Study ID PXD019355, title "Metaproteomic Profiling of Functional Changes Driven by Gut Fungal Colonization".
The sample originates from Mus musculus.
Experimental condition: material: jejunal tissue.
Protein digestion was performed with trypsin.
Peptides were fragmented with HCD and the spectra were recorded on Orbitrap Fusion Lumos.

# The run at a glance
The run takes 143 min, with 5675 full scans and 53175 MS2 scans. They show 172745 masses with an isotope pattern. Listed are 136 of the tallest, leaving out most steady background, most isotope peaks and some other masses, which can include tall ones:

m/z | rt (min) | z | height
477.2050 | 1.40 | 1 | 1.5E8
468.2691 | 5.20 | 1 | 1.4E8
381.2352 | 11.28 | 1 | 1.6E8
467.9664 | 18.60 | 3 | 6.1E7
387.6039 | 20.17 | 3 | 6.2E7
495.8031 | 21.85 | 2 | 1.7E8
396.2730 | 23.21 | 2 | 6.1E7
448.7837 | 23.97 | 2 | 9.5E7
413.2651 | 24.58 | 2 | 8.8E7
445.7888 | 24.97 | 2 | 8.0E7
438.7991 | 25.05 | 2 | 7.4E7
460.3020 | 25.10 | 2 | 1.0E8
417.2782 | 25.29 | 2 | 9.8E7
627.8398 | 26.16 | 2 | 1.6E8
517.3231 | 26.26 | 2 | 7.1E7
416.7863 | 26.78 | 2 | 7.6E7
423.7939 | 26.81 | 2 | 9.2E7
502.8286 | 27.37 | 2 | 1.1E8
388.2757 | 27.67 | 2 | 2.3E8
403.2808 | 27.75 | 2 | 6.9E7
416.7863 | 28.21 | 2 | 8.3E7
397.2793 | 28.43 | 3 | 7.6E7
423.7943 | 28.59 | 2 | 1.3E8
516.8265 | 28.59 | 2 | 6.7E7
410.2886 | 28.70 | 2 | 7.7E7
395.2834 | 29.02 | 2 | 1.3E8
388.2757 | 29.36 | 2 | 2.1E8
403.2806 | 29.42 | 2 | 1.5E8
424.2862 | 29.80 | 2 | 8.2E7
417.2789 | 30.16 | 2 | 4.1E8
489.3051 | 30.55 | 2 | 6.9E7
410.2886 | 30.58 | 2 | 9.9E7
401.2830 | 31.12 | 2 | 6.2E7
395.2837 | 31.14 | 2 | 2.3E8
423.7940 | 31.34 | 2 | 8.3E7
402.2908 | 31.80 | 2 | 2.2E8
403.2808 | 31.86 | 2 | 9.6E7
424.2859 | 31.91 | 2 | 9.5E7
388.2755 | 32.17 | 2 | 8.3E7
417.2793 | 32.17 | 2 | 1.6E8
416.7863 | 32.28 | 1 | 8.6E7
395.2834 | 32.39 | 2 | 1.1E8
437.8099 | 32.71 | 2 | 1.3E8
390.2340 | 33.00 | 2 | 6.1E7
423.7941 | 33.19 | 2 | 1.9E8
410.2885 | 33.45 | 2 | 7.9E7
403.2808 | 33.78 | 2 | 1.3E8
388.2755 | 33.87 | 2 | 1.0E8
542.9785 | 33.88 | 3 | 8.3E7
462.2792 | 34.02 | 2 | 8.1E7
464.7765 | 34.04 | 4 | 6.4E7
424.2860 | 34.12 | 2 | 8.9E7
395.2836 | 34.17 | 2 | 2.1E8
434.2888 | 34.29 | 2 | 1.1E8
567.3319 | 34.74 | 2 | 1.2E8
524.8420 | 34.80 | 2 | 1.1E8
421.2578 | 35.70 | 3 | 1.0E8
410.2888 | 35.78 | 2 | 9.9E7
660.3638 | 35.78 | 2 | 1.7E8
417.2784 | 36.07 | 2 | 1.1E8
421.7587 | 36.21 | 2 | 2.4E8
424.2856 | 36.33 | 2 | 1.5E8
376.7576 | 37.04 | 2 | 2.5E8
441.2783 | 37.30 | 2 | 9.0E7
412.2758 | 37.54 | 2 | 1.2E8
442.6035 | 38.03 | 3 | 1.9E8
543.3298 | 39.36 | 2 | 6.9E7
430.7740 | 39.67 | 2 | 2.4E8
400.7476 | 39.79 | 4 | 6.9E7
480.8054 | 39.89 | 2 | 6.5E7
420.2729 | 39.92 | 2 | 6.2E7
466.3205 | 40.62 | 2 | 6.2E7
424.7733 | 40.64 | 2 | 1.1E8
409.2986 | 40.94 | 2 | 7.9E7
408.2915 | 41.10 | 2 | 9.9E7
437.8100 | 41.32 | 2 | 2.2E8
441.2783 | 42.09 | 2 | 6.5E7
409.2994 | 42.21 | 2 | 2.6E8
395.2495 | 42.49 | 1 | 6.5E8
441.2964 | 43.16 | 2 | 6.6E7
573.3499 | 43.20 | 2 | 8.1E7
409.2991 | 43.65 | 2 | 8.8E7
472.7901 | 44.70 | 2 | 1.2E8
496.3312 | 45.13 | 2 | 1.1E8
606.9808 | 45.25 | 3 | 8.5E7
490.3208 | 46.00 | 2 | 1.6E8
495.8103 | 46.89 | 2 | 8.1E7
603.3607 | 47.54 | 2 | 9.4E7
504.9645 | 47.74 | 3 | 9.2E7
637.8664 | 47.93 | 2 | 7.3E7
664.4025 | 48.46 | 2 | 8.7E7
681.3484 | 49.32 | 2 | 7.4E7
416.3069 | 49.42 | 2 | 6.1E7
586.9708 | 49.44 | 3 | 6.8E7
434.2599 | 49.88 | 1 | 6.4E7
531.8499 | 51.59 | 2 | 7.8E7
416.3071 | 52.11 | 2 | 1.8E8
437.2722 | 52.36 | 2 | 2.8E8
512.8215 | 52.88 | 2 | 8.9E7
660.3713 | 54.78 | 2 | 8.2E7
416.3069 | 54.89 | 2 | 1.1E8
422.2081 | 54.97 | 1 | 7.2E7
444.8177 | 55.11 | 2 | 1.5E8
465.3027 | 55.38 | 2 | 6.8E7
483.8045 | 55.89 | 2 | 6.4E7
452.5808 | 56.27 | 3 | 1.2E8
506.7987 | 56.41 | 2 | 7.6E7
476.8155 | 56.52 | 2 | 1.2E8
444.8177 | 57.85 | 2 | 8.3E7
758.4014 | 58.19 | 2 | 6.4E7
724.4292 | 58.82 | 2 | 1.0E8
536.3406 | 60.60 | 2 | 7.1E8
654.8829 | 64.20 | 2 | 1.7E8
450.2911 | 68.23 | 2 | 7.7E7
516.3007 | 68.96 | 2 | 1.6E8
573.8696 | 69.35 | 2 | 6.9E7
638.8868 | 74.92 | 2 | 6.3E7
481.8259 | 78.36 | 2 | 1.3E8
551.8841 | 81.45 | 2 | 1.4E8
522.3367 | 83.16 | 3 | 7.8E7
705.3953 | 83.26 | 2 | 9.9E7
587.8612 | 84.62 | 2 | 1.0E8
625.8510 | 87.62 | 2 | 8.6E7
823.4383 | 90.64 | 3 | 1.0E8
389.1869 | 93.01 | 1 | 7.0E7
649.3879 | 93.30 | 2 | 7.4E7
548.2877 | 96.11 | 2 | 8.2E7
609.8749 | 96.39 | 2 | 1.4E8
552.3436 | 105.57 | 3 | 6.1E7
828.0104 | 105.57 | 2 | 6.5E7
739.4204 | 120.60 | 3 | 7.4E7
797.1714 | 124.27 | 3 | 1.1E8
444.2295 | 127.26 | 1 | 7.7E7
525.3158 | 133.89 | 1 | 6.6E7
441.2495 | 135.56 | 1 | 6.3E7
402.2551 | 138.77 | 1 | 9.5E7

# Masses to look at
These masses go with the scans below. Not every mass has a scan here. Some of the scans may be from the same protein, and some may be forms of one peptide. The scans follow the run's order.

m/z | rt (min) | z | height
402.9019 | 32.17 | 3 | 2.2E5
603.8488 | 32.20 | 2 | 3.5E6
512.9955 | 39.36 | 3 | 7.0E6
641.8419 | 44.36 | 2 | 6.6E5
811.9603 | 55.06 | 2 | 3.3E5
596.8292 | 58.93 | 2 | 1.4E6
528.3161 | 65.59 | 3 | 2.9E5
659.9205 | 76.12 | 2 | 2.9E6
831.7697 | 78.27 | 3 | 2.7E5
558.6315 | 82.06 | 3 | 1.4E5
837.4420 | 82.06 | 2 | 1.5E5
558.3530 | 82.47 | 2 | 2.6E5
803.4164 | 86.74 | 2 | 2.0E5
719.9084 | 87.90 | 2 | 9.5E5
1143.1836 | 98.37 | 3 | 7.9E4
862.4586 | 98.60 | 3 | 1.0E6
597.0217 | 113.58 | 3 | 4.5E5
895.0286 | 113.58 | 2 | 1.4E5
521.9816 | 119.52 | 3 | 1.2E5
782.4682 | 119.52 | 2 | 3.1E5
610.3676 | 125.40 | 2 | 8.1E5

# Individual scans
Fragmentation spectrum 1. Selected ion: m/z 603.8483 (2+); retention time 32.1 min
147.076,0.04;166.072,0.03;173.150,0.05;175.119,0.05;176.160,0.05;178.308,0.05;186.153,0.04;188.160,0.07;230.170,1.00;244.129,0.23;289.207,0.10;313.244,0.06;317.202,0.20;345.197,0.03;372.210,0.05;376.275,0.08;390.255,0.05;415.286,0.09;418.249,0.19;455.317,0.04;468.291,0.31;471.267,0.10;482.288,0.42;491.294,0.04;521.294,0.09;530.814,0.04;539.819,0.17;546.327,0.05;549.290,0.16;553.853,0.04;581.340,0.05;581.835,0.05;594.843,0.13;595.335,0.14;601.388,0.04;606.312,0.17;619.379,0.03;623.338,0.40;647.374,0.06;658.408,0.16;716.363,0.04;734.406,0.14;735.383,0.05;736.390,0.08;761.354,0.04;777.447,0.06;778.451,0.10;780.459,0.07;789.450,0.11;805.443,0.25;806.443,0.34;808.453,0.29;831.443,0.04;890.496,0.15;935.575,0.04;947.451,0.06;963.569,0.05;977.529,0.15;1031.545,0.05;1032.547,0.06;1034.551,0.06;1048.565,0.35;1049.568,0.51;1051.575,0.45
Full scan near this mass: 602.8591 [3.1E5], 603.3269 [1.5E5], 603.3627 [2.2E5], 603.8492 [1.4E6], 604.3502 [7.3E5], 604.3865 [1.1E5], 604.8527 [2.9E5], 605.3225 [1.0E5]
Putative peptide: (+229.16)-STMGK(+229.16)PQ
How sure: 0.99
Labelled peaks: 147.076 -> y1 | 230.170 -> tag ion | 244.129 -> y2 | 289.207 -> a1 | 317.202 -> b1 | 390.255 -> a2 | 418.249 -> b2 | 482.288 -> b5++ | 521.294 -> a3 | 530.814 -> b6++ | 546.327 -> internal MGK(+229.16) | 549.290 -> b3 | 594.843 -> prec-H2O++ | 595.335 -> prec-NH3++ | 601.388 -> y3 | 606.312 -> b4 | 647.374 -> internal TMGK(+229.16) | 658.408 -> y4 | 789.450 -> y5 | 890.496 -> y6 | 935.575 -> a5 | 963.569 -> b5

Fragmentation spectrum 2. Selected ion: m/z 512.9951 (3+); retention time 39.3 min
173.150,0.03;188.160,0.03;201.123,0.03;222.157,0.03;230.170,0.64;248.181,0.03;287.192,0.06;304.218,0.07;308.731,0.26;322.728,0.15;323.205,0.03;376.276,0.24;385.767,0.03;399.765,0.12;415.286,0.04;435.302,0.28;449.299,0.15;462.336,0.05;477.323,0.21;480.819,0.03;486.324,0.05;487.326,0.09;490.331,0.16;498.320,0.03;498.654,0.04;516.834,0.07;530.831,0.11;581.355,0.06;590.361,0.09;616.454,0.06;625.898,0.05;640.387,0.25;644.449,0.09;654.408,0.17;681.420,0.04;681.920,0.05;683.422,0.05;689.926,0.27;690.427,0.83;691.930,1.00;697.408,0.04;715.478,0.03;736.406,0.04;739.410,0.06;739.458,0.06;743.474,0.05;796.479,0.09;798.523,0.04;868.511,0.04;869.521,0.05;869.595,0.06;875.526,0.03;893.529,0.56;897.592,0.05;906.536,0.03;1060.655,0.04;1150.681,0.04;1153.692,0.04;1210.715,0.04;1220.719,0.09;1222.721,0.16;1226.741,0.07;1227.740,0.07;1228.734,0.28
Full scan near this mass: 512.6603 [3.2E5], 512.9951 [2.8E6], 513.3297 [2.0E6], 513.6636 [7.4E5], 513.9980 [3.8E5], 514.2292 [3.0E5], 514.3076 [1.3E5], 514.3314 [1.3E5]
Putative peptide: (+229.16)-GK(+229.16)PGVYTK(+229.16)
How sure: 0.99
Labelled peaks: 230.170 -> tag ion | 287.192 -> b1 | 322.728 -> b2++ | 376.276 -> y1 | 399.765 -> b4++ | 449.299 -> b5++ | 477.323 -> y2 | 530.831 -> b6++ | 581.355 -> b7++ | 616.454 -> a2 | 625.898 -> y7++ | 640.387 -> y3 | 644.449 -> b2 | 739.458 -> y4 | 796.479 -> y5 | 798.523 -> b4 | 869.595 -> a5 | 875.526 -> y6-H2O | 893.529 -> y6 | 897.592 -> b5 | 1060.655 -> b6

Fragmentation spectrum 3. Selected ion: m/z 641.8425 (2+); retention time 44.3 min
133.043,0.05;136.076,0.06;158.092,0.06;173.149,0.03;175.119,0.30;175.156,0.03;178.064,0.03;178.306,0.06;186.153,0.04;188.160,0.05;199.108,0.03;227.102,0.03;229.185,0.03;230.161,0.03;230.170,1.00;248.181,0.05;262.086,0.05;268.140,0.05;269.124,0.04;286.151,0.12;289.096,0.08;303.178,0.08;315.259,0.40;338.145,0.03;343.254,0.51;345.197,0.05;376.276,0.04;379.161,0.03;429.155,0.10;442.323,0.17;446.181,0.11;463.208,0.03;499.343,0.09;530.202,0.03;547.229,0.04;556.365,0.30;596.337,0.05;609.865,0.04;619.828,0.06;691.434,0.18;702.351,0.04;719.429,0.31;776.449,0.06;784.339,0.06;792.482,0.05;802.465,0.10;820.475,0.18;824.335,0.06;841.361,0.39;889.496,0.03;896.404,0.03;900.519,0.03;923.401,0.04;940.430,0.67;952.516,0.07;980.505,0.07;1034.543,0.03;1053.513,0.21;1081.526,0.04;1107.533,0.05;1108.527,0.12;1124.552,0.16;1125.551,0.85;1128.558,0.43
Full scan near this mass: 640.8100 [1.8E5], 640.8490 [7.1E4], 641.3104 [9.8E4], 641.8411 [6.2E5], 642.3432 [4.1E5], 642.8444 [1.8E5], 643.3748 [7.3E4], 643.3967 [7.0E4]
Putative peptide: (+229.16)-IVGGYTC(+57.02)QR
How sure: 0.99
Labelled peaks: 133.043 -> C(cam) immonium | 136.076 -> Y immonium | 158.092 -> y1-NH3 | 175.119 -> y1 | 230.170 -> tag ion | 262.086 -> internal TC(+57.02) | 286.151 -> y2-NH3 | 289.096 -> internal C(+57.02)Q | 303.178 -> y2 | 315.259 -> a1 | 343.254 -> b1 | 379.161 -> internal GGYT | 442.323 -> b2 | 446.181 -> y3-NH3 | 463.208 -> y3 | 499.343 -> b3 | 547.229 -> y4-NH3 | 556.365 -> b4 | 691.434 -> a5 | 719.429 -> b5 | 784.339 -> y6 | 792.482 -> a6 | 802.465 -> b6-H2O | 820.475 -> b6 | 824.335 -> y7-NH3 | 841.361 -> y7 | 923.401 -> y8-NH3 | 940.430 -> y8 | 952.516 -> a7 | 980.505 -> b7

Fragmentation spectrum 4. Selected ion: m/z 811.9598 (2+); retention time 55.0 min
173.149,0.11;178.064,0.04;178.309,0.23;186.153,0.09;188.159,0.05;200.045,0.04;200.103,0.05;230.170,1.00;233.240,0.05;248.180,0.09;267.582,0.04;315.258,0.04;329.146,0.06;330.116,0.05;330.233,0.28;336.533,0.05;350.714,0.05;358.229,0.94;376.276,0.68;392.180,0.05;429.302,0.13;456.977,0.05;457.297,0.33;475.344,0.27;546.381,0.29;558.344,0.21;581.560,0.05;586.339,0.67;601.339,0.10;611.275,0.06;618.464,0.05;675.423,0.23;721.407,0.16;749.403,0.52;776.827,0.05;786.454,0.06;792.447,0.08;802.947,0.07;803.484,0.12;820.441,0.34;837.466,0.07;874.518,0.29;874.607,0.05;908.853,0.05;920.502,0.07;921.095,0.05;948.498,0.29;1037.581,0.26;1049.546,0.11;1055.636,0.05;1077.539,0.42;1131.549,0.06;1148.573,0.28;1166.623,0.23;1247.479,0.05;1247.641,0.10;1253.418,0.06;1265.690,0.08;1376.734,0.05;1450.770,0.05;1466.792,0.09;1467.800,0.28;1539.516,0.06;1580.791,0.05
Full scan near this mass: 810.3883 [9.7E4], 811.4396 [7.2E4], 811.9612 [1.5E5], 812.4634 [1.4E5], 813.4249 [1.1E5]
Putative peptide: (+229.16)-QVEYAQEAVK(+229.16)
How sure: 0.99
Labelled peaks: 200.103 -> internal AQ | 230.170 -> tag ion | 329.146 -> internal AQE | 330.233 -> a1 | 358.229 -> b1 | 376.276 -> y1 | 392.180 -> internal VEY | 429.302 -> a2 | 457.297 -> b2 | 475.344 -> y2 | 546.381 -> y3 | 558.344 -> a3 | 586.339 -> b3 | 675.423 -> y4 | 721.407 -> a4 | 749.403 -> b4 | 786.454 -> y5-NH3 | 792.447 -> a5 | 803.484 -> y5 | 820.441 -> b5 | 874.518 -> y6 | 920.502 -> a6 | 948.498 -> b6 | 1037.581 -> y7 | 1049.546 -> a7 | 1077.539 -> b7 | 1131.549 -> b8-NH3 | 1148.573 -> b8 | 1166.623 -> y8 | 1247.641 -> b9 | 1265.690 -> y9

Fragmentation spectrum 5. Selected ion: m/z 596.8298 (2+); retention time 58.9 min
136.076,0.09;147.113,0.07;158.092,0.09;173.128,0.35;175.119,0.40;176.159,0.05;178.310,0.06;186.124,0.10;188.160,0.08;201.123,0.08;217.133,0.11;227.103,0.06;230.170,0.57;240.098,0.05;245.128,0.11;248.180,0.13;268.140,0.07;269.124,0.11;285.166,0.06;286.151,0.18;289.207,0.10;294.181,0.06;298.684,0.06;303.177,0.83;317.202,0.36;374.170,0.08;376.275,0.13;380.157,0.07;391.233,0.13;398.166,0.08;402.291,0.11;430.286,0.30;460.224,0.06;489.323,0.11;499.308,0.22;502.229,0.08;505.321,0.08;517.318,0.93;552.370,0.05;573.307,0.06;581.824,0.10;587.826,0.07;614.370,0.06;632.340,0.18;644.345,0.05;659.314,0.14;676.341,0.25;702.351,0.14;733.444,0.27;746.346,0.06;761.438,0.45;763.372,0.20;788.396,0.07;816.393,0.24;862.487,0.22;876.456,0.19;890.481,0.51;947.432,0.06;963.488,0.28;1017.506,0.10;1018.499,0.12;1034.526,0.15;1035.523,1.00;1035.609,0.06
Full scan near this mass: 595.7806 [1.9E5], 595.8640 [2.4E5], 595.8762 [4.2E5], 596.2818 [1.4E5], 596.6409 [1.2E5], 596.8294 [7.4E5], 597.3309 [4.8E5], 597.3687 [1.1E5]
Putative peptide: (+229.16)-SLSPFEQR
How sure: 0.99
Labelled peaks: 158.092 -> y1-NH3 | 173.128 -> internal LS-CO | 175.119 -> y1 | 201.123 -> internal LS | 217.133 -> internal PF-CO | 230.170 -> tag ion | 245.128 -> internal PF | 285.166 -> y2-H2O | 286.151 -> y2-NH3 | 289.207 -> a1 | 303.177 -> y2 | 317.202 -> b1 | 374.170 -> internal PFE | 402.291 -> a2 | 430.286 -> b2 | 489.323 -> a3 | 499.308 -> b3-H2O | 502.229 -> internal PFEQ | 517.318 -> b3 | 587.826 -> prec-H2O++ | 614.370 -> b4 | 659.314 -> y5-NH3 | 676.341 -> y5 | 733.444 -> a5 | 746.346 -> y6-NH3 | 761.438 -> b5 | 763.372 -> y6 | 862.487 -> a6 | 876.456 -> y7 | 890.481 -> b6

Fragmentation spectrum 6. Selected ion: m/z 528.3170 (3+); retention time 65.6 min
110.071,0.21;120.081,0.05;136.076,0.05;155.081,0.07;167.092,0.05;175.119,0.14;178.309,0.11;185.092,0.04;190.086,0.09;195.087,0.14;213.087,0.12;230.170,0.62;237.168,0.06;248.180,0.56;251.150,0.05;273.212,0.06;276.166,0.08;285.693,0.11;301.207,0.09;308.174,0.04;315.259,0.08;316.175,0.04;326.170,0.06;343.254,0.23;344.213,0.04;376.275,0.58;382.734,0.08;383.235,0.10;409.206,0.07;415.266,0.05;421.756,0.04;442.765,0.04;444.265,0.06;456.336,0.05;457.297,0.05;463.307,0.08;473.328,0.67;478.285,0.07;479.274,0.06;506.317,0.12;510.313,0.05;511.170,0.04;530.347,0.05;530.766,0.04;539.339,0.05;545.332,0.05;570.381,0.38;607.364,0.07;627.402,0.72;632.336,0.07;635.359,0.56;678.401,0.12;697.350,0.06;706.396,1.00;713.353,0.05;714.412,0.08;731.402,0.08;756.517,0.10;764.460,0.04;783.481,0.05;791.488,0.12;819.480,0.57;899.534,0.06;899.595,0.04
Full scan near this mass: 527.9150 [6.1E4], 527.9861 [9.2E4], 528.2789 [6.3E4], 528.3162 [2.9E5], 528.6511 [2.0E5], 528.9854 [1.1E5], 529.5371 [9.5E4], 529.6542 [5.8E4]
Putative peptide: (+229.16)-LYEALHGPPK(+229.16)
How sure: 0.99
Labelled peaks: 110.071 -> H immonium | 136.076 -> Y immonium | 155.081 -> internal GP | 167.092 -> internal HG-CO | 195.087 -> internal HG | 230.170 -> tag ion | 237.168 -> y2++ | 251.150 -> internal LH | 285.693 -> y3++ | 308.174 -> internal LHG | 315.259 -> a1 | 343.254 -> b1 | 376.275 -> y1 | 382.734 -> y5++ | 473.328 -> y2 | 506.317 -> b2 | 570.381 -> y3 | 607.364 -> a3 | 627.402 -> y4 | 635.359 -> b3 | 678.401 -> a4 | 706.396 -> b4 | 764.460 -> y5 | 791.488 -> a5 | 819.480 -> b5

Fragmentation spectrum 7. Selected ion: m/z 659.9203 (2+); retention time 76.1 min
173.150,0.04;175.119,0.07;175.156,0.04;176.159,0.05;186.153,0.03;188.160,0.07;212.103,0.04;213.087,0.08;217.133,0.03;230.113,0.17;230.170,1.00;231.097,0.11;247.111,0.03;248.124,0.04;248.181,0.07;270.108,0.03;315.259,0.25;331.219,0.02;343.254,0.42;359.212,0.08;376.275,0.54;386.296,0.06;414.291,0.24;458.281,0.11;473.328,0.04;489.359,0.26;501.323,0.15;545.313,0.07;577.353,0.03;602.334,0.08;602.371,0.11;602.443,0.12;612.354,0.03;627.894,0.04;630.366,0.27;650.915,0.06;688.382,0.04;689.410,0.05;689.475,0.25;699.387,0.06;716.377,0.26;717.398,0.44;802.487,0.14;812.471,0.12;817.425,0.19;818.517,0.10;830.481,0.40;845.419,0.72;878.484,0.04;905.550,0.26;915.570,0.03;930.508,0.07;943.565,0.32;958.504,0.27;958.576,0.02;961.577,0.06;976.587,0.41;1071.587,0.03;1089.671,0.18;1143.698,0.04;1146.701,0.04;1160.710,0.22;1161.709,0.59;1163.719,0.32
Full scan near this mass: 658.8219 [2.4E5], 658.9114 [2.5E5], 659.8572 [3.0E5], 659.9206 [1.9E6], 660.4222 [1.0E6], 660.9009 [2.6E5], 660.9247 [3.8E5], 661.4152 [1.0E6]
Putative peptide: (+229.16)-LASESLIK(+229.16)
How sure: 0.99
Labelled peaks: 230.170 -> tag ion | 315.259 -> a1 | 343.254 -> b1 | 376.275 -> y1 | 386.296 -> a2 | 414.291 -> b2 | 473.328 -> a3 | 489.359 -> y2 | 501.323 -> b3 | 602.371 -> a4 | 602.443 -> y3 | 612.354 -> b4-H2O | 630.366 -> b4 | 650.915 -> prec-H2O++ | 689.475 -> y4 | 699.387 -> b5-H2O | 717.398 -> b5 | 802.487 -> a6 | 812.471 -> b6-H2O | 818.517 -> y5 | 830.481 -> b6 | 905.550 -> y6 | 915.570 -> a7 | 943.565 -> b7 | 958.576 -> y7-H2O | 976.587 -> y7

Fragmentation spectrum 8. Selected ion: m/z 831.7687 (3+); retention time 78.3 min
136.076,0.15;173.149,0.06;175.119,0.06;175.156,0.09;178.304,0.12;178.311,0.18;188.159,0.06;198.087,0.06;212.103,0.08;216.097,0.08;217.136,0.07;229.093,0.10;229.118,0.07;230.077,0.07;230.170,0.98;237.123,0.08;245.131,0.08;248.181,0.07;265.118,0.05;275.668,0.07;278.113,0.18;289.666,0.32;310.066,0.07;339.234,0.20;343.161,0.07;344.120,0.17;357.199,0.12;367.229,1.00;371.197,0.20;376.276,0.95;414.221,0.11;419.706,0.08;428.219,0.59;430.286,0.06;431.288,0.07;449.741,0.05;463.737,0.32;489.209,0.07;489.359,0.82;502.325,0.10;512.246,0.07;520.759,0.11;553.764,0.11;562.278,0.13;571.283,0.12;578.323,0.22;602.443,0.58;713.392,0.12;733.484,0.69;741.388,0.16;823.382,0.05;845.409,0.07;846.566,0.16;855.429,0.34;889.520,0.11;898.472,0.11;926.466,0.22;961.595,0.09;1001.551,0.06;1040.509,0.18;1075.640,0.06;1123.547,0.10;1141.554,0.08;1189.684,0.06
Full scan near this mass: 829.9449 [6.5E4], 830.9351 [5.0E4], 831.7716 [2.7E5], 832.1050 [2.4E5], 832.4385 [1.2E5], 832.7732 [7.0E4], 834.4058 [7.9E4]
Putative peptide: (+229.16)-HPNYNANTYNNDIMLIK(+229.16)
How sure: 0.99
Labelled peaks: 136.076 -> Y immonium | 198.087 -> internal NT-H2O | 212.103 -> internal PN | 216.097 -> internal NT | 217.136 -> internal IM-CO | 229.093 -> internal NN | 229.118 -> internal DI | 230.077 -> internal ND | 230.170 -> tag ion | 237.123 -> internal TY-CO | 245.131 -> internal IM | 265.118 -> internal TY | 278.113 -> internal NY | 289.666 -> b3++ | 339.234 -> a1 | 343.161 -> internal NDI | 344.120 -> internal NND | 367.229 -> b1 | 371.197 -> b4++ | 376.276 -> y1 | 419.706 -> b5-NH3++ | 428.219 -> b5++ | 463.737 -> b6++ | 489.209 -> internal PNYN | 489.359 -> y2 | 512.246 -> b7-NH3++ | 520.759 -> b7++ | 562.278 -> b8-H2O++ | 571.283 -> b8++ | 578.323 -> b3 | 602.443 -> y3 | 713.392 -> a4 | 733.484 -> y4 | 741.388 -> b4 | 846.566 -> y5 | 855.429 -> b5 | 898.472 -> a6 | 926.466 -> b6 | 961.595 -> y6 | 1040.509 -> b7 | 1075.640 -> y7 | 1123.547 -> b8-H2O | 1141.554 -> b8 | 1189.684 -> y8

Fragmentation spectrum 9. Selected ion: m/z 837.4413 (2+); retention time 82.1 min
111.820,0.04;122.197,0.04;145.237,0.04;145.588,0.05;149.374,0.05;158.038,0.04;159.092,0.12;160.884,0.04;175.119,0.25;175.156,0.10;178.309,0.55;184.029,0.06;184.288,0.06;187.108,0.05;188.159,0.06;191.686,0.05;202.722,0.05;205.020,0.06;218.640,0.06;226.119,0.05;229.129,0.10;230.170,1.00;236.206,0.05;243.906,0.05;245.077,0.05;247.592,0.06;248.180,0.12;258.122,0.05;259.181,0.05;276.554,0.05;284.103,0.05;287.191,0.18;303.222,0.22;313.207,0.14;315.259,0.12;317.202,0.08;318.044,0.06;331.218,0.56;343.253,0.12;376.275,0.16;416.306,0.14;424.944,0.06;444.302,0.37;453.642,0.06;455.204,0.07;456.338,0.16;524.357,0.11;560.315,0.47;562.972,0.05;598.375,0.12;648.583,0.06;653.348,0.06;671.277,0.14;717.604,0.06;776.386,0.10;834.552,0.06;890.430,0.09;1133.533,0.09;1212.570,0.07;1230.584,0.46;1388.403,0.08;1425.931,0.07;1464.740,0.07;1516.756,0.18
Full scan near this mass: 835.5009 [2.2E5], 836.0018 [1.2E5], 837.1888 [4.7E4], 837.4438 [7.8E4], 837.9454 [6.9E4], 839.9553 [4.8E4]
Putative peptide: (+229.16)-TLPGWNTDISNAR
How sure: 0.90
Labelled peaks: 159.092 -> W immonium | 175.119 -> y1 | 229.129 -> y2-NH3 | 230.170 -> tag ion | 303.222 -> a1 | 331.218 -> b1 | 416.306 -> a2 | 444.302 -> b2 | 455.204 -> internal PGWN | 560.315 -> y5 | 598.375 -> b4 | 671.277 -> internal PGWNTD | 776.386 -> y7 | 890.430 -> y8 | 1133.533 -> y10 | 1212.570 -> y11-H2O | 1230.584 -> y11

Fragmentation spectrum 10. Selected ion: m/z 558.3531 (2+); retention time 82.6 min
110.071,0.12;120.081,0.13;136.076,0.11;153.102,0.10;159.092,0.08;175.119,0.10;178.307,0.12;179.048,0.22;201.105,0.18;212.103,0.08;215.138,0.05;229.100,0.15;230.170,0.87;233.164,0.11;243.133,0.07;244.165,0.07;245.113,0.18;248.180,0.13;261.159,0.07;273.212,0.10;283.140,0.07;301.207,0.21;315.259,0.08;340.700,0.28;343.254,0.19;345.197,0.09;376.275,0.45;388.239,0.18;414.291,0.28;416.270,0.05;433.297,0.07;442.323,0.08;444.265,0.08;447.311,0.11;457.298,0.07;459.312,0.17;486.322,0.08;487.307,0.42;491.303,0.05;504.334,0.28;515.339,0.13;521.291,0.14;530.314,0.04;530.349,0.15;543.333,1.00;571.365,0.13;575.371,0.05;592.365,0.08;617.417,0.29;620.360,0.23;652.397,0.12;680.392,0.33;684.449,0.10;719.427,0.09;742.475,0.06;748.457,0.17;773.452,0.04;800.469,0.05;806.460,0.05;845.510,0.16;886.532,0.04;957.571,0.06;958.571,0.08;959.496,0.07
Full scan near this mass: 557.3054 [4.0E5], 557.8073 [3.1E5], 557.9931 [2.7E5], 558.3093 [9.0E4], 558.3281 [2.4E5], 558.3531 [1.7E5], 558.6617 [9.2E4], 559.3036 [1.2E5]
Putative peptide: (+229.16)-LVEIIGSR
How sure: 0.65
Labelled peaks: 175.119 -> y1 | 230.170 -> tag ion | 315.259 -> a1 | 343.254 -> b1 | 442.323 -> b2 | 571.365 -> b3 | 684.449 -> b4 | 773.452 -> y7
Likely also present: (+229.16)-ALEHFPMLQK(+229.16) [z=3] - 376.275 -> y1 | 414.291 -> b2 | 504.334 -> y2 | 543.333 -> b3 | 617.417 -> y3 | 680.392 -> b4 | 748.457 -> y4 | 845.510 -> y5

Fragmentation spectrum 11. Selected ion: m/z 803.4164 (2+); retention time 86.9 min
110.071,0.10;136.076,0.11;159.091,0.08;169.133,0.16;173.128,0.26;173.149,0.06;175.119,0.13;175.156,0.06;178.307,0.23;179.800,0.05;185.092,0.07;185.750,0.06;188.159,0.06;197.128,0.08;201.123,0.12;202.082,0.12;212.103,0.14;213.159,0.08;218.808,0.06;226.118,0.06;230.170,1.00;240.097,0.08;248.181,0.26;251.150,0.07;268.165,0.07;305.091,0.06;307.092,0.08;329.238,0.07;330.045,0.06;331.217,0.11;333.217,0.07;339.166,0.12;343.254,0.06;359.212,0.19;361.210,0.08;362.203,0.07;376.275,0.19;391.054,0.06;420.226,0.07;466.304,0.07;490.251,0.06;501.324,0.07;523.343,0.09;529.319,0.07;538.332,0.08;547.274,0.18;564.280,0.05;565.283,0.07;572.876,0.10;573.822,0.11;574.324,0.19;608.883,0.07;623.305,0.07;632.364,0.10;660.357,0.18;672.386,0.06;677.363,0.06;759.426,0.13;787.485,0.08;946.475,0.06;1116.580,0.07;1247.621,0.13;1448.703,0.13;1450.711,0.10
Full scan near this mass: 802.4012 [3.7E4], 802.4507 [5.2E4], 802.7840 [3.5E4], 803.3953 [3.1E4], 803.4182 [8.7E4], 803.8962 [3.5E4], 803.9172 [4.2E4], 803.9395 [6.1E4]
Putative peptide: (+229.16)-EMGIVPSWGGTSR
How sure: 0.99
Labelled peaks: 159.091 -> W immonium | 175.119 -> y1 | 230.170 -> tag ion | 331.217 -> a1 | 359.212 -> b1 | 490.251 -> b2 | 547.274 -> b3 | 632.364 -> a4 | 660.357 -> b4 | 759.426 -> b5 | 946.475 -> y9 | 1116.580 -> y11 | 1247.621 -> y12

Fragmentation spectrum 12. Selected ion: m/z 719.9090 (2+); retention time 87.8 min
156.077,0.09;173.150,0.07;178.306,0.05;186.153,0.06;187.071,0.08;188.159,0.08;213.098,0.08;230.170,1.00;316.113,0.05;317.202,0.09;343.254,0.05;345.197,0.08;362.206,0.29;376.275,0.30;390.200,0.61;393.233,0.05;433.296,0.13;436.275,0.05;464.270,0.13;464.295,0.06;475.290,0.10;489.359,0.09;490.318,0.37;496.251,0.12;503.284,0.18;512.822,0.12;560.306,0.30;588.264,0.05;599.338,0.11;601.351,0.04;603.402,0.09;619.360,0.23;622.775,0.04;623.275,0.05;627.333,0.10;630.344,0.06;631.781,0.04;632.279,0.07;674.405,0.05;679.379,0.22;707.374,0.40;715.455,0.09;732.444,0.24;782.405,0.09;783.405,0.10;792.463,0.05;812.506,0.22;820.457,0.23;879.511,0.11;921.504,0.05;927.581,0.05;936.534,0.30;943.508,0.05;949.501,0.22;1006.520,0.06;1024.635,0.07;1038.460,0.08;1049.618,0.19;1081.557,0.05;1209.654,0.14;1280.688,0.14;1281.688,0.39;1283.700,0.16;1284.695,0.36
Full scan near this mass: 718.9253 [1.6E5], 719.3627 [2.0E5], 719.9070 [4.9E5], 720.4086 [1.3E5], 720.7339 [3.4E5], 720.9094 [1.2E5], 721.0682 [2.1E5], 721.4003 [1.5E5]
Putative peptide: (+229.16)-C(+57.02)LGFLEGGK(+229.16)
How sure: 0.99
Labelled peaks: 187.071 -> internal EG | 230.170 -> tag ion | 362.206 -> a1 | 376.275 -> y1 | 390.200 -> b1 | 433.296 -> y2 | 475.290 -> a2 | 490.318 -> y3 | 503.284 -> b2 | 560.306 -> b3 | 601.351 -> y4-H2O | 619.360 -> y4 | 679.379 -> a4 | 707.374 -> b4 | 732.444 -> y5 | 792.463 -> a5 | 820.457 -> b5 | 879.511 -> y6 | 921.504 -> a6 | 936.534 -> y7 | 949.501 -> b6 | 1006.520 -> b7 | 1049.618 -> y8

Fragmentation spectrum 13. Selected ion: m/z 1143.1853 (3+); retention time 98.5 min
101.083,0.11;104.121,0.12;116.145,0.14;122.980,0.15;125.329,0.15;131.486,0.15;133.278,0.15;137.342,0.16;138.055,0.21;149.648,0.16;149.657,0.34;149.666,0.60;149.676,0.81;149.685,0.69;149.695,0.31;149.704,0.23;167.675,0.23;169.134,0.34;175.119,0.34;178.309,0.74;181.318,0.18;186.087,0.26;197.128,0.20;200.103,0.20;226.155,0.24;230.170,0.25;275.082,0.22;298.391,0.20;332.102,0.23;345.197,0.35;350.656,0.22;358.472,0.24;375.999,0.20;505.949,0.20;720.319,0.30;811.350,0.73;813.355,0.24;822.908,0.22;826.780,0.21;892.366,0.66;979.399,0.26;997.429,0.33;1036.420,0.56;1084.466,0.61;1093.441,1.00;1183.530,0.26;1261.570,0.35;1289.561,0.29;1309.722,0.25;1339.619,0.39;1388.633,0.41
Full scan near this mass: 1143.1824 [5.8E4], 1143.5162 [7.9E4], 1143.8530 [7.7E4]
Putative peptide: (+229.16)-DSC(+57.02)QGDSGGPVVC(+57.02)NGQLQGVVSWGYGC(+57.02)AQR
How sure: 0.90
Labelled peaks: 175.119 -> y1 | 230.170 -> tag ion | 332.102 -> internal C(+57.02)NG | 345.197 -> b1 | 720.319 -> b4 | 811.350 -> y7 | 892.366 -> b6 | 979.399 -> b7 | 997.429 -> y8 | 1036.420 -> b8 | 1084.466 -> y9 | 1093.441 -> b9 | 1183.530 -> y10 | 1261.570 -> a11 | 1289.561 -> b11 | 1339.619 -> y12 | 1388.633 -> b12

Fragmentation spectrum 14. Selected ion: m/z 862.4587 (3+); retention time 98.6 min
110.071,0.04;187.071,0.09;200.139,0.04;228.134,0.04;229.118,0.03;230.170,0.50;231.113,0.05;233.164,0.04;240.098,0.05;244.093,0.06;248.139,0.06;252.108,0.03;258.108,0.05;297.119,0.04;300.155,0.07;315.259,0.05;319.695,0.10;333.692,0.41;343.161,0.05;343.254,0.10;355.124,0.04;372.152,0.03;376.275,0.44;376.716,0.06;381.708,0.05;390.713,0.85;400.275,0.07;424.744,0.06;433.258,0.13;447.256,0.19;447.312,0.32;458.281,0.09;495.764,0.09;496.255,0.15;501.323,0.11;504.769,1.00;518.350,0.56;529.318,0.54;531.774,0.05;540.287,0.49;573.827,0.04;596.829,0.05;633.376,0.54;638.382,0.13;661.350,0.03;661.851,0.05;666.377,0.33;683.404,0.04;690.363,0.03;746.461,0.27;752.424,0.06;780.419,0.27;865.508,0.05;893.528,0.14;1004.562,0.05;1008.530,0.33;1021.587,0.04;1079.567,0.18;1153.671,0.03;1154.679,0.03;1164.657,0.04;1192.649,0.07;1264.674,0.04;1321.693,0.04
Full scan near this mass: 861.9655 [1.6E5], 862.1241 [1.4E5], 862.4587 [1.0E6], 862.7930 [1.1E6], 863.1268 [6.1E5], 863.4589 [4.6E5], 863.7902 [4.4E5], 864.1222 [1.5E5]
Putative peptide: (+229.16)-LGEHNIDALEGGEQFIDAAK(+229.16)
How sure: 0.99
Labelled peaks: 110.071 -> H immonium | 187.071 -> internal GE | 200.139 -> internal NI-CO | 228.134 -> internal NI | 229.118 -> internal ID | 230.170 -> tag ion | 240.098 -> internal EQ-H2O | 244.093 -> internal EGG | 252.108 -> internal HN | 258.108 -> internal EQ | 300.155 -> internal IDA | 315.259 -> a1 | 333.692 -> b4++ | 343.161 -> internal NID | 343.254 -> b1 | 372.152 -> internal GGEQ | 376.275 -> y1 | 381.708 -> b5-H2O++ | 390.713 -> b5++ | 400.275 -> b2 | 447.256 -> b6++ | 447.312 -> y2 | 495.764 -> b7-H2O++ | 496.255 -> b7-NH3++ | 501.323 -> a3 | 504.769 -> b7++ | 518.350 -> y3 | 529.318 -> b3 | 531.774 -> b8-NH3++ | 540.287 -> b8++ | 596.829 -> b9++ | 633.376 -> y4 | 638.382 -> a4 | 661.350 -> b10++ | 661.851 -> b10++ isotope | 666.377 -> b4 | 746.461 -> y5 | 752.424 -> a5 | 780.419 -> b5 | 893.528 -> y6 | 1004.562 -> y7-NH3 | 1008.530 -> b7 | 1021.587 -> y7 | 1079.567 -> b8 | 1164.657 -> a9 | 1192.649 -> b9 | 1264.674 -> y10 | 1321.693 -> b10

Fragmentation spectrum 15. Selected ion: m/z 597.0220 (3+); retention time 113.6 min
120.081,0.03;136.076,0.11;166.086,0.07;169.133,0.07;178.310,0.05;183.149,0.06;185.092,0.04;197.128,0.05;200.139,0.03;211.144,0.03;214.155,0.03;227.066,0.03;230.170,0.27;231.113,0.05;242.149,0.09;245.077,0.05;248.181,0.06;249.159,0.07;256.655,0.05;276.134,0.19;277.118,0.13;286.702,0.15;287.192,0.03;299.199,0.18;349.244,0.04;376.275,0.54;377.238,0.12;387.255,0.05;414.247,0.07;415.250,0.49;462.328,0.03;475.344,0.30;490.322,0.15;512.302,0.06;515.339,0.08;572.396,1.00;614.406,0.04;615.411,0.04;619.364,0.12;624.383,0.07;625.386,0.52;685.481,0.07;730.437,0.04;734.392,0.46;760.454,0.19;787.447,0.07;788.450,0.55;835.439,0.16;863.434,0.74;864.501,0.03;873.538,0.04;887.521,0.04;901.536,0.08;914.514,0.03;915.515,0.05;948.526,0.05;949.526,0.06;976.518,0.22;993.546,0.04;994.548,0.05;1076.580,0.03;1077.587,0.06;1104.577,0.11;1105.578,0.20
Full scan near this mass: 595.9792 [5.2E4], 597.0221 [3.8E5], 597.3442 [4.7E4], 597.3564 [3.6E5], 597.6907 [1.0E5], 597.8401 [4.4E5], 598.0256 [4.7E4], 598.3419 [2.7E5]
Putative peptide: (+229.16)-FIEDELQIPVK(+229.16)
How sure: 0.99
Labelled peaks: 120.081 -> F immonium | 169.133 -> internal PV-CO | 183.149 -> internal IP-CO | 197.128 -> internal PV | 211.144 -> internal IP | 214.155 -> internal LQ-CO | 227.066 -> internal ED-H2O | 230.170 -> tag ion | 242.149 -> internal LQ | 245.077 -> internal ED | 286.702 -> y3++ | 349.244 -> a1 | 376.275 -> y1 | 377.238 -> b1 | 462.328 -> a2 | 475.344 -> y2 | 490.322 -> b2 | 572.396 -> y3 | 619.364 -> b3 | 685.481 -> y4 | 734.392 -> b4 | 835.439 -> a5 | 863.434 -> b5 | 948.526 -> a6 | 949.526 -> a6 isotope | 976.518 -> b6 | 1076.580 -> a7 | 1104.577 -> b7

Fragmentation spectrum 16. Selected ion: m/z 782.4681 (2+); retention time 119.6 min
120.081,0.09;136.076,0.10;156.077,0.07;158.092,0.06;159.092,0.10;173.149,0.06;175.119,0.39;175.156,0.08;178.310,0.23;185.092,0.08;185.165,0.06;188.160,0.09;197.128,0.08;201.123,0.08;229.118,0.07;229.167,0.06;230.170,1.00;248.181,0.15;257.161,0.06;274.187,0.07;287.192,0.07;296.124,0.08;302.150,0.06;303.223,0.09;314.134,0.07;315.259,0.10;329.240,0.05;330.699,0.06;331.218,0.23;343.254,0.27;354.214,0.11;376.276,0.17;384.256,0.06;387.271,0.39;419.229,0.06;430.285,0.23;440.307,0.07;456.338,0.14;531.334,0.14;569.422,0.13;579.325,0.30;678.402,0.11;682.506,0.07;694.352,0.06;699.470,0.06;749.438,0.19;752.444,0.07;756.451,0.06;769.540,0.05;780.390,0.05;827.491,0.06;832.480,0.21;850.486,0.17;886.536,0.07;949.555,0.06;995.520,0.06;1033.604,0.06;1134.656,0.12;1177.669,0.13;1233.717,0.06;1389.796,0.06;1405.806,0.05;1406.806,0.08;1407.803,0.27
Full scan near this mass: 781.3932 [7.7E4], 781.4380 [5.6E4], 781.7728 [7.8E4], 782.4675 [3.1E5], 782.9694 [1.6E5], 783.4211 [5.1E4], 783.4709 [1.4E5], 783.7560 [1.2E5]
Putative peptide: (+229.16)-TVTFATVIDIVR
How sure: 0.99
Labelled peaks: 120.081 -> F immonium | 158.092 -> y1-NH3 | 175.119 -> y1 | 230.170 -> tag ion | 257.161 -> y2-NH3 | 274.187 -> y2 | 303.223 -> a1 | 331.218 -> b1 | 387.271 -> y3 | 419.229 -> internal VTFA | 430.285 -> b2 | 531.334 -> b3 | 678.402 -> b4 | 749.438 -> b5 | 832.480 -> b6-H2O | 850.486 -> b6 | 886.536 -> y8 | 949.555 -> b7 | 1033.604 -> y9 | 1134.656 -> y10 | 1177.669 -> b9 | 1233.717 -> y11

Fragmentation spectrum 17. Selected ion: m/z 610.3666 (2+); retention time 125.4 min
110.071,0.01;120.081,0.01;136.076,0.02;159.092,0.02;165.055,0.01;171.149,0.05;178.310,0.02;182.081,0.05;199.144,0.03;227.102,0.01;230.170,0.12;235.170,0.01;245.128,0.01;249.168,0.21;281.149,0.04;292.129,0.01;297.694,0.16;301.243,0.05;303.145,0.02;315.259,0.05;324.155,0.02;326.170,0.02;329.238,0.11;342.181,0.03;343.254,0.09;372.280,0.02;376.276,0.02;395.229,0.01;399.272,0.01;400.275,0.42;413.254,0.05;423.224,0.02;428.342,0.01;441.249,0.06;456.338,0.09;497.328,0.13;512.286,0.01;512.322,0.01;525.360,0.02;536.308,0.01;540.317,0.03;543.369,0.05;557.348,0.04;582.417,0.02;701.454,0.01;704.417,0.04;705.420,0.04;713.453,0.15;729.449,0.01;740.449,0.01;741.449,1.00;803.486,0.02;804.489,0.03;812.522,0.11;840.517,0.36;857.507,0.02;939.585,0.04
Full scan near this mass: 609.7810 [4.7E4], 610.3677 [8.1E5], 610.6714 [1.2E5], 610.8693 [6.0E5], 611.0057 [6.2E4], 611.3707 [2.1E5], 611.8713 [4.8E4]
Putative peptide: (+229.16)-VAPPFVVVY
How sure: 0.99
Labelled peaks: 120.081 -> F immonium | 136.076 -> Y immonium | 171.149 -> internal VV-CO | 182.081 -> y1 | 199.144 -> internal VV | 230.170 -> tag ion | 245.128 -> internal PF | 281.149 -> y2 | 301.243 -> a1 | 329.238 -> b1 | 342.181 -> internal PPF | 372.280 -> a2 | 400.275 -> b2 | 441.249 -> internal PPFV | 497.328 -> b3 | 540.317 -> internal PPFVV | 713.453 -> a5 | 741.449 -> b5 | 812.522 -> a6 | 840.517 -> b6 | 939.585 -> b7

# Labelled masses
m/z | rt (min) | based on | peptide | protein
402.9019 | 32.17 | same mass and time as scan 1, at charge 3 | (+229.16)-STMGK(+229.16)PQ | Rpl10a
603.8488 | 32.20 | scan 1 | (+229.16)-STMGK(+229.16)PQ | Rpl10a
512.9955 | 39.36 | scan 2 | (+229.16)-GK(+229.16)PGVYTK(+229.16) | Prss3b
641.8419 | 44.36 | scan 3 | (+229.16)-IVGGYTC(+57.02)QR | Prss3b
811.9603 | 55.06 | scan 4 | (+229.16)-QVEYAQEAVK(+229.16) | Psma7 (or a close relative)
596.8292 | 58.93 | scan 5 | (+229.16)-SLSPFEQR | Uqcrq
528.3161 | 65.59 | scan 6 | (+229.16)-LYEALHGPPK(+229.16) | Adss2
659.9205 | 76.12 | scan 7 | (+229.16)-LASESLIK(+229.16) | Rpl10a
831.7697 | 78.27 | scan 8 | (+229.16)-HPNYNANTYNNDIMLIK(+229.16) | Prss3b
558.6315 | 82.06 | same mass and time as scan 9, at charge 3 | (+229.16)-TLPGWNTDISNAR | Adss2
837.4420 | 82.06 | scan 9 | (+229.16)-TLPGWNTDISNAR | Adss2
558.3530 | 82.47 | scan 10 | (+229.16)-LVEIIGSR (uncertain) | Echdc1, if the peptide is right
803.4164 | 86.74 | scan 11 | (+229.16)-EMGIVPSWGGTSR | Echdc1
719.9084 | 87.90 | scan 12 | (+229.16)-C(+57.02)LGFLEGGK(+229.16) | Prss3b
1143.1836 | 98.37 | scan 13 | (+229.16)-DSC(+57.02)QGDSGGPVVC(+57.02)NGQLQGVVSWGYGC(+57.02)AQR | Prss3b
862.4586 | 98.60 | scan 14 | (+229.16)-LGEHNIDALEGGEQFIDAAK(+229.16) | Prss3b
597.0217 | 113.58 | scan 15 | (+229.16)-FIEDELQIPVK(+229.16) | Adss2
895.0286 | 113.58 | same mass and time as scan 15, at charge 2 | (+229.16)-FIEDELQIPVK(+229.16) | Adss2
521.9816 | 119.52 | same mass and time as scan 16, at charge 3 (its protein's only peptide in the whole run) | (+229.16)-TVTFATVIDIVR | Pip (rests on one peptide)
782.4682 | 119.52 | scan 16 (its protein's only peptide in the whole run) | (+229.16)-TVTFATVIDIVR | Pip (rests on one peptide)
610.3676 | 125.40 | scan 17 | (+229.16)-VAPPFVVVY | Uqcrq

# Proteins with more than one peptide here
- Scans 1 and 7: 2 peptides of Large ribosomal subunit protein uL1 (Rpl10a, P53026). These scans cover residues 111-118 and 208-214 of its 217 residues.
- Scans 2, 3, 8, 12, 13 and 14: 6 peptides of trypsin (Prss3b, Q9CPN9). These scans cover residues 25-33, 74-93, 97-113 and 186-232 of its 247 residues.
- Scans 5 and 17: 2 peptides of Cytochrome b-c1 complex subunit 8 (Uqcrq, Q9CQ69). These scans cover residues 18-25 and 49-57 of its 82 residues.
- Scans 6, 9 and 15: 3 peptides of Adenylosuccinate synthetase isozyme 2 (Adss2, P46664). These scans cover residues 238-247, 404-416 and 431-441 of its 456 residues.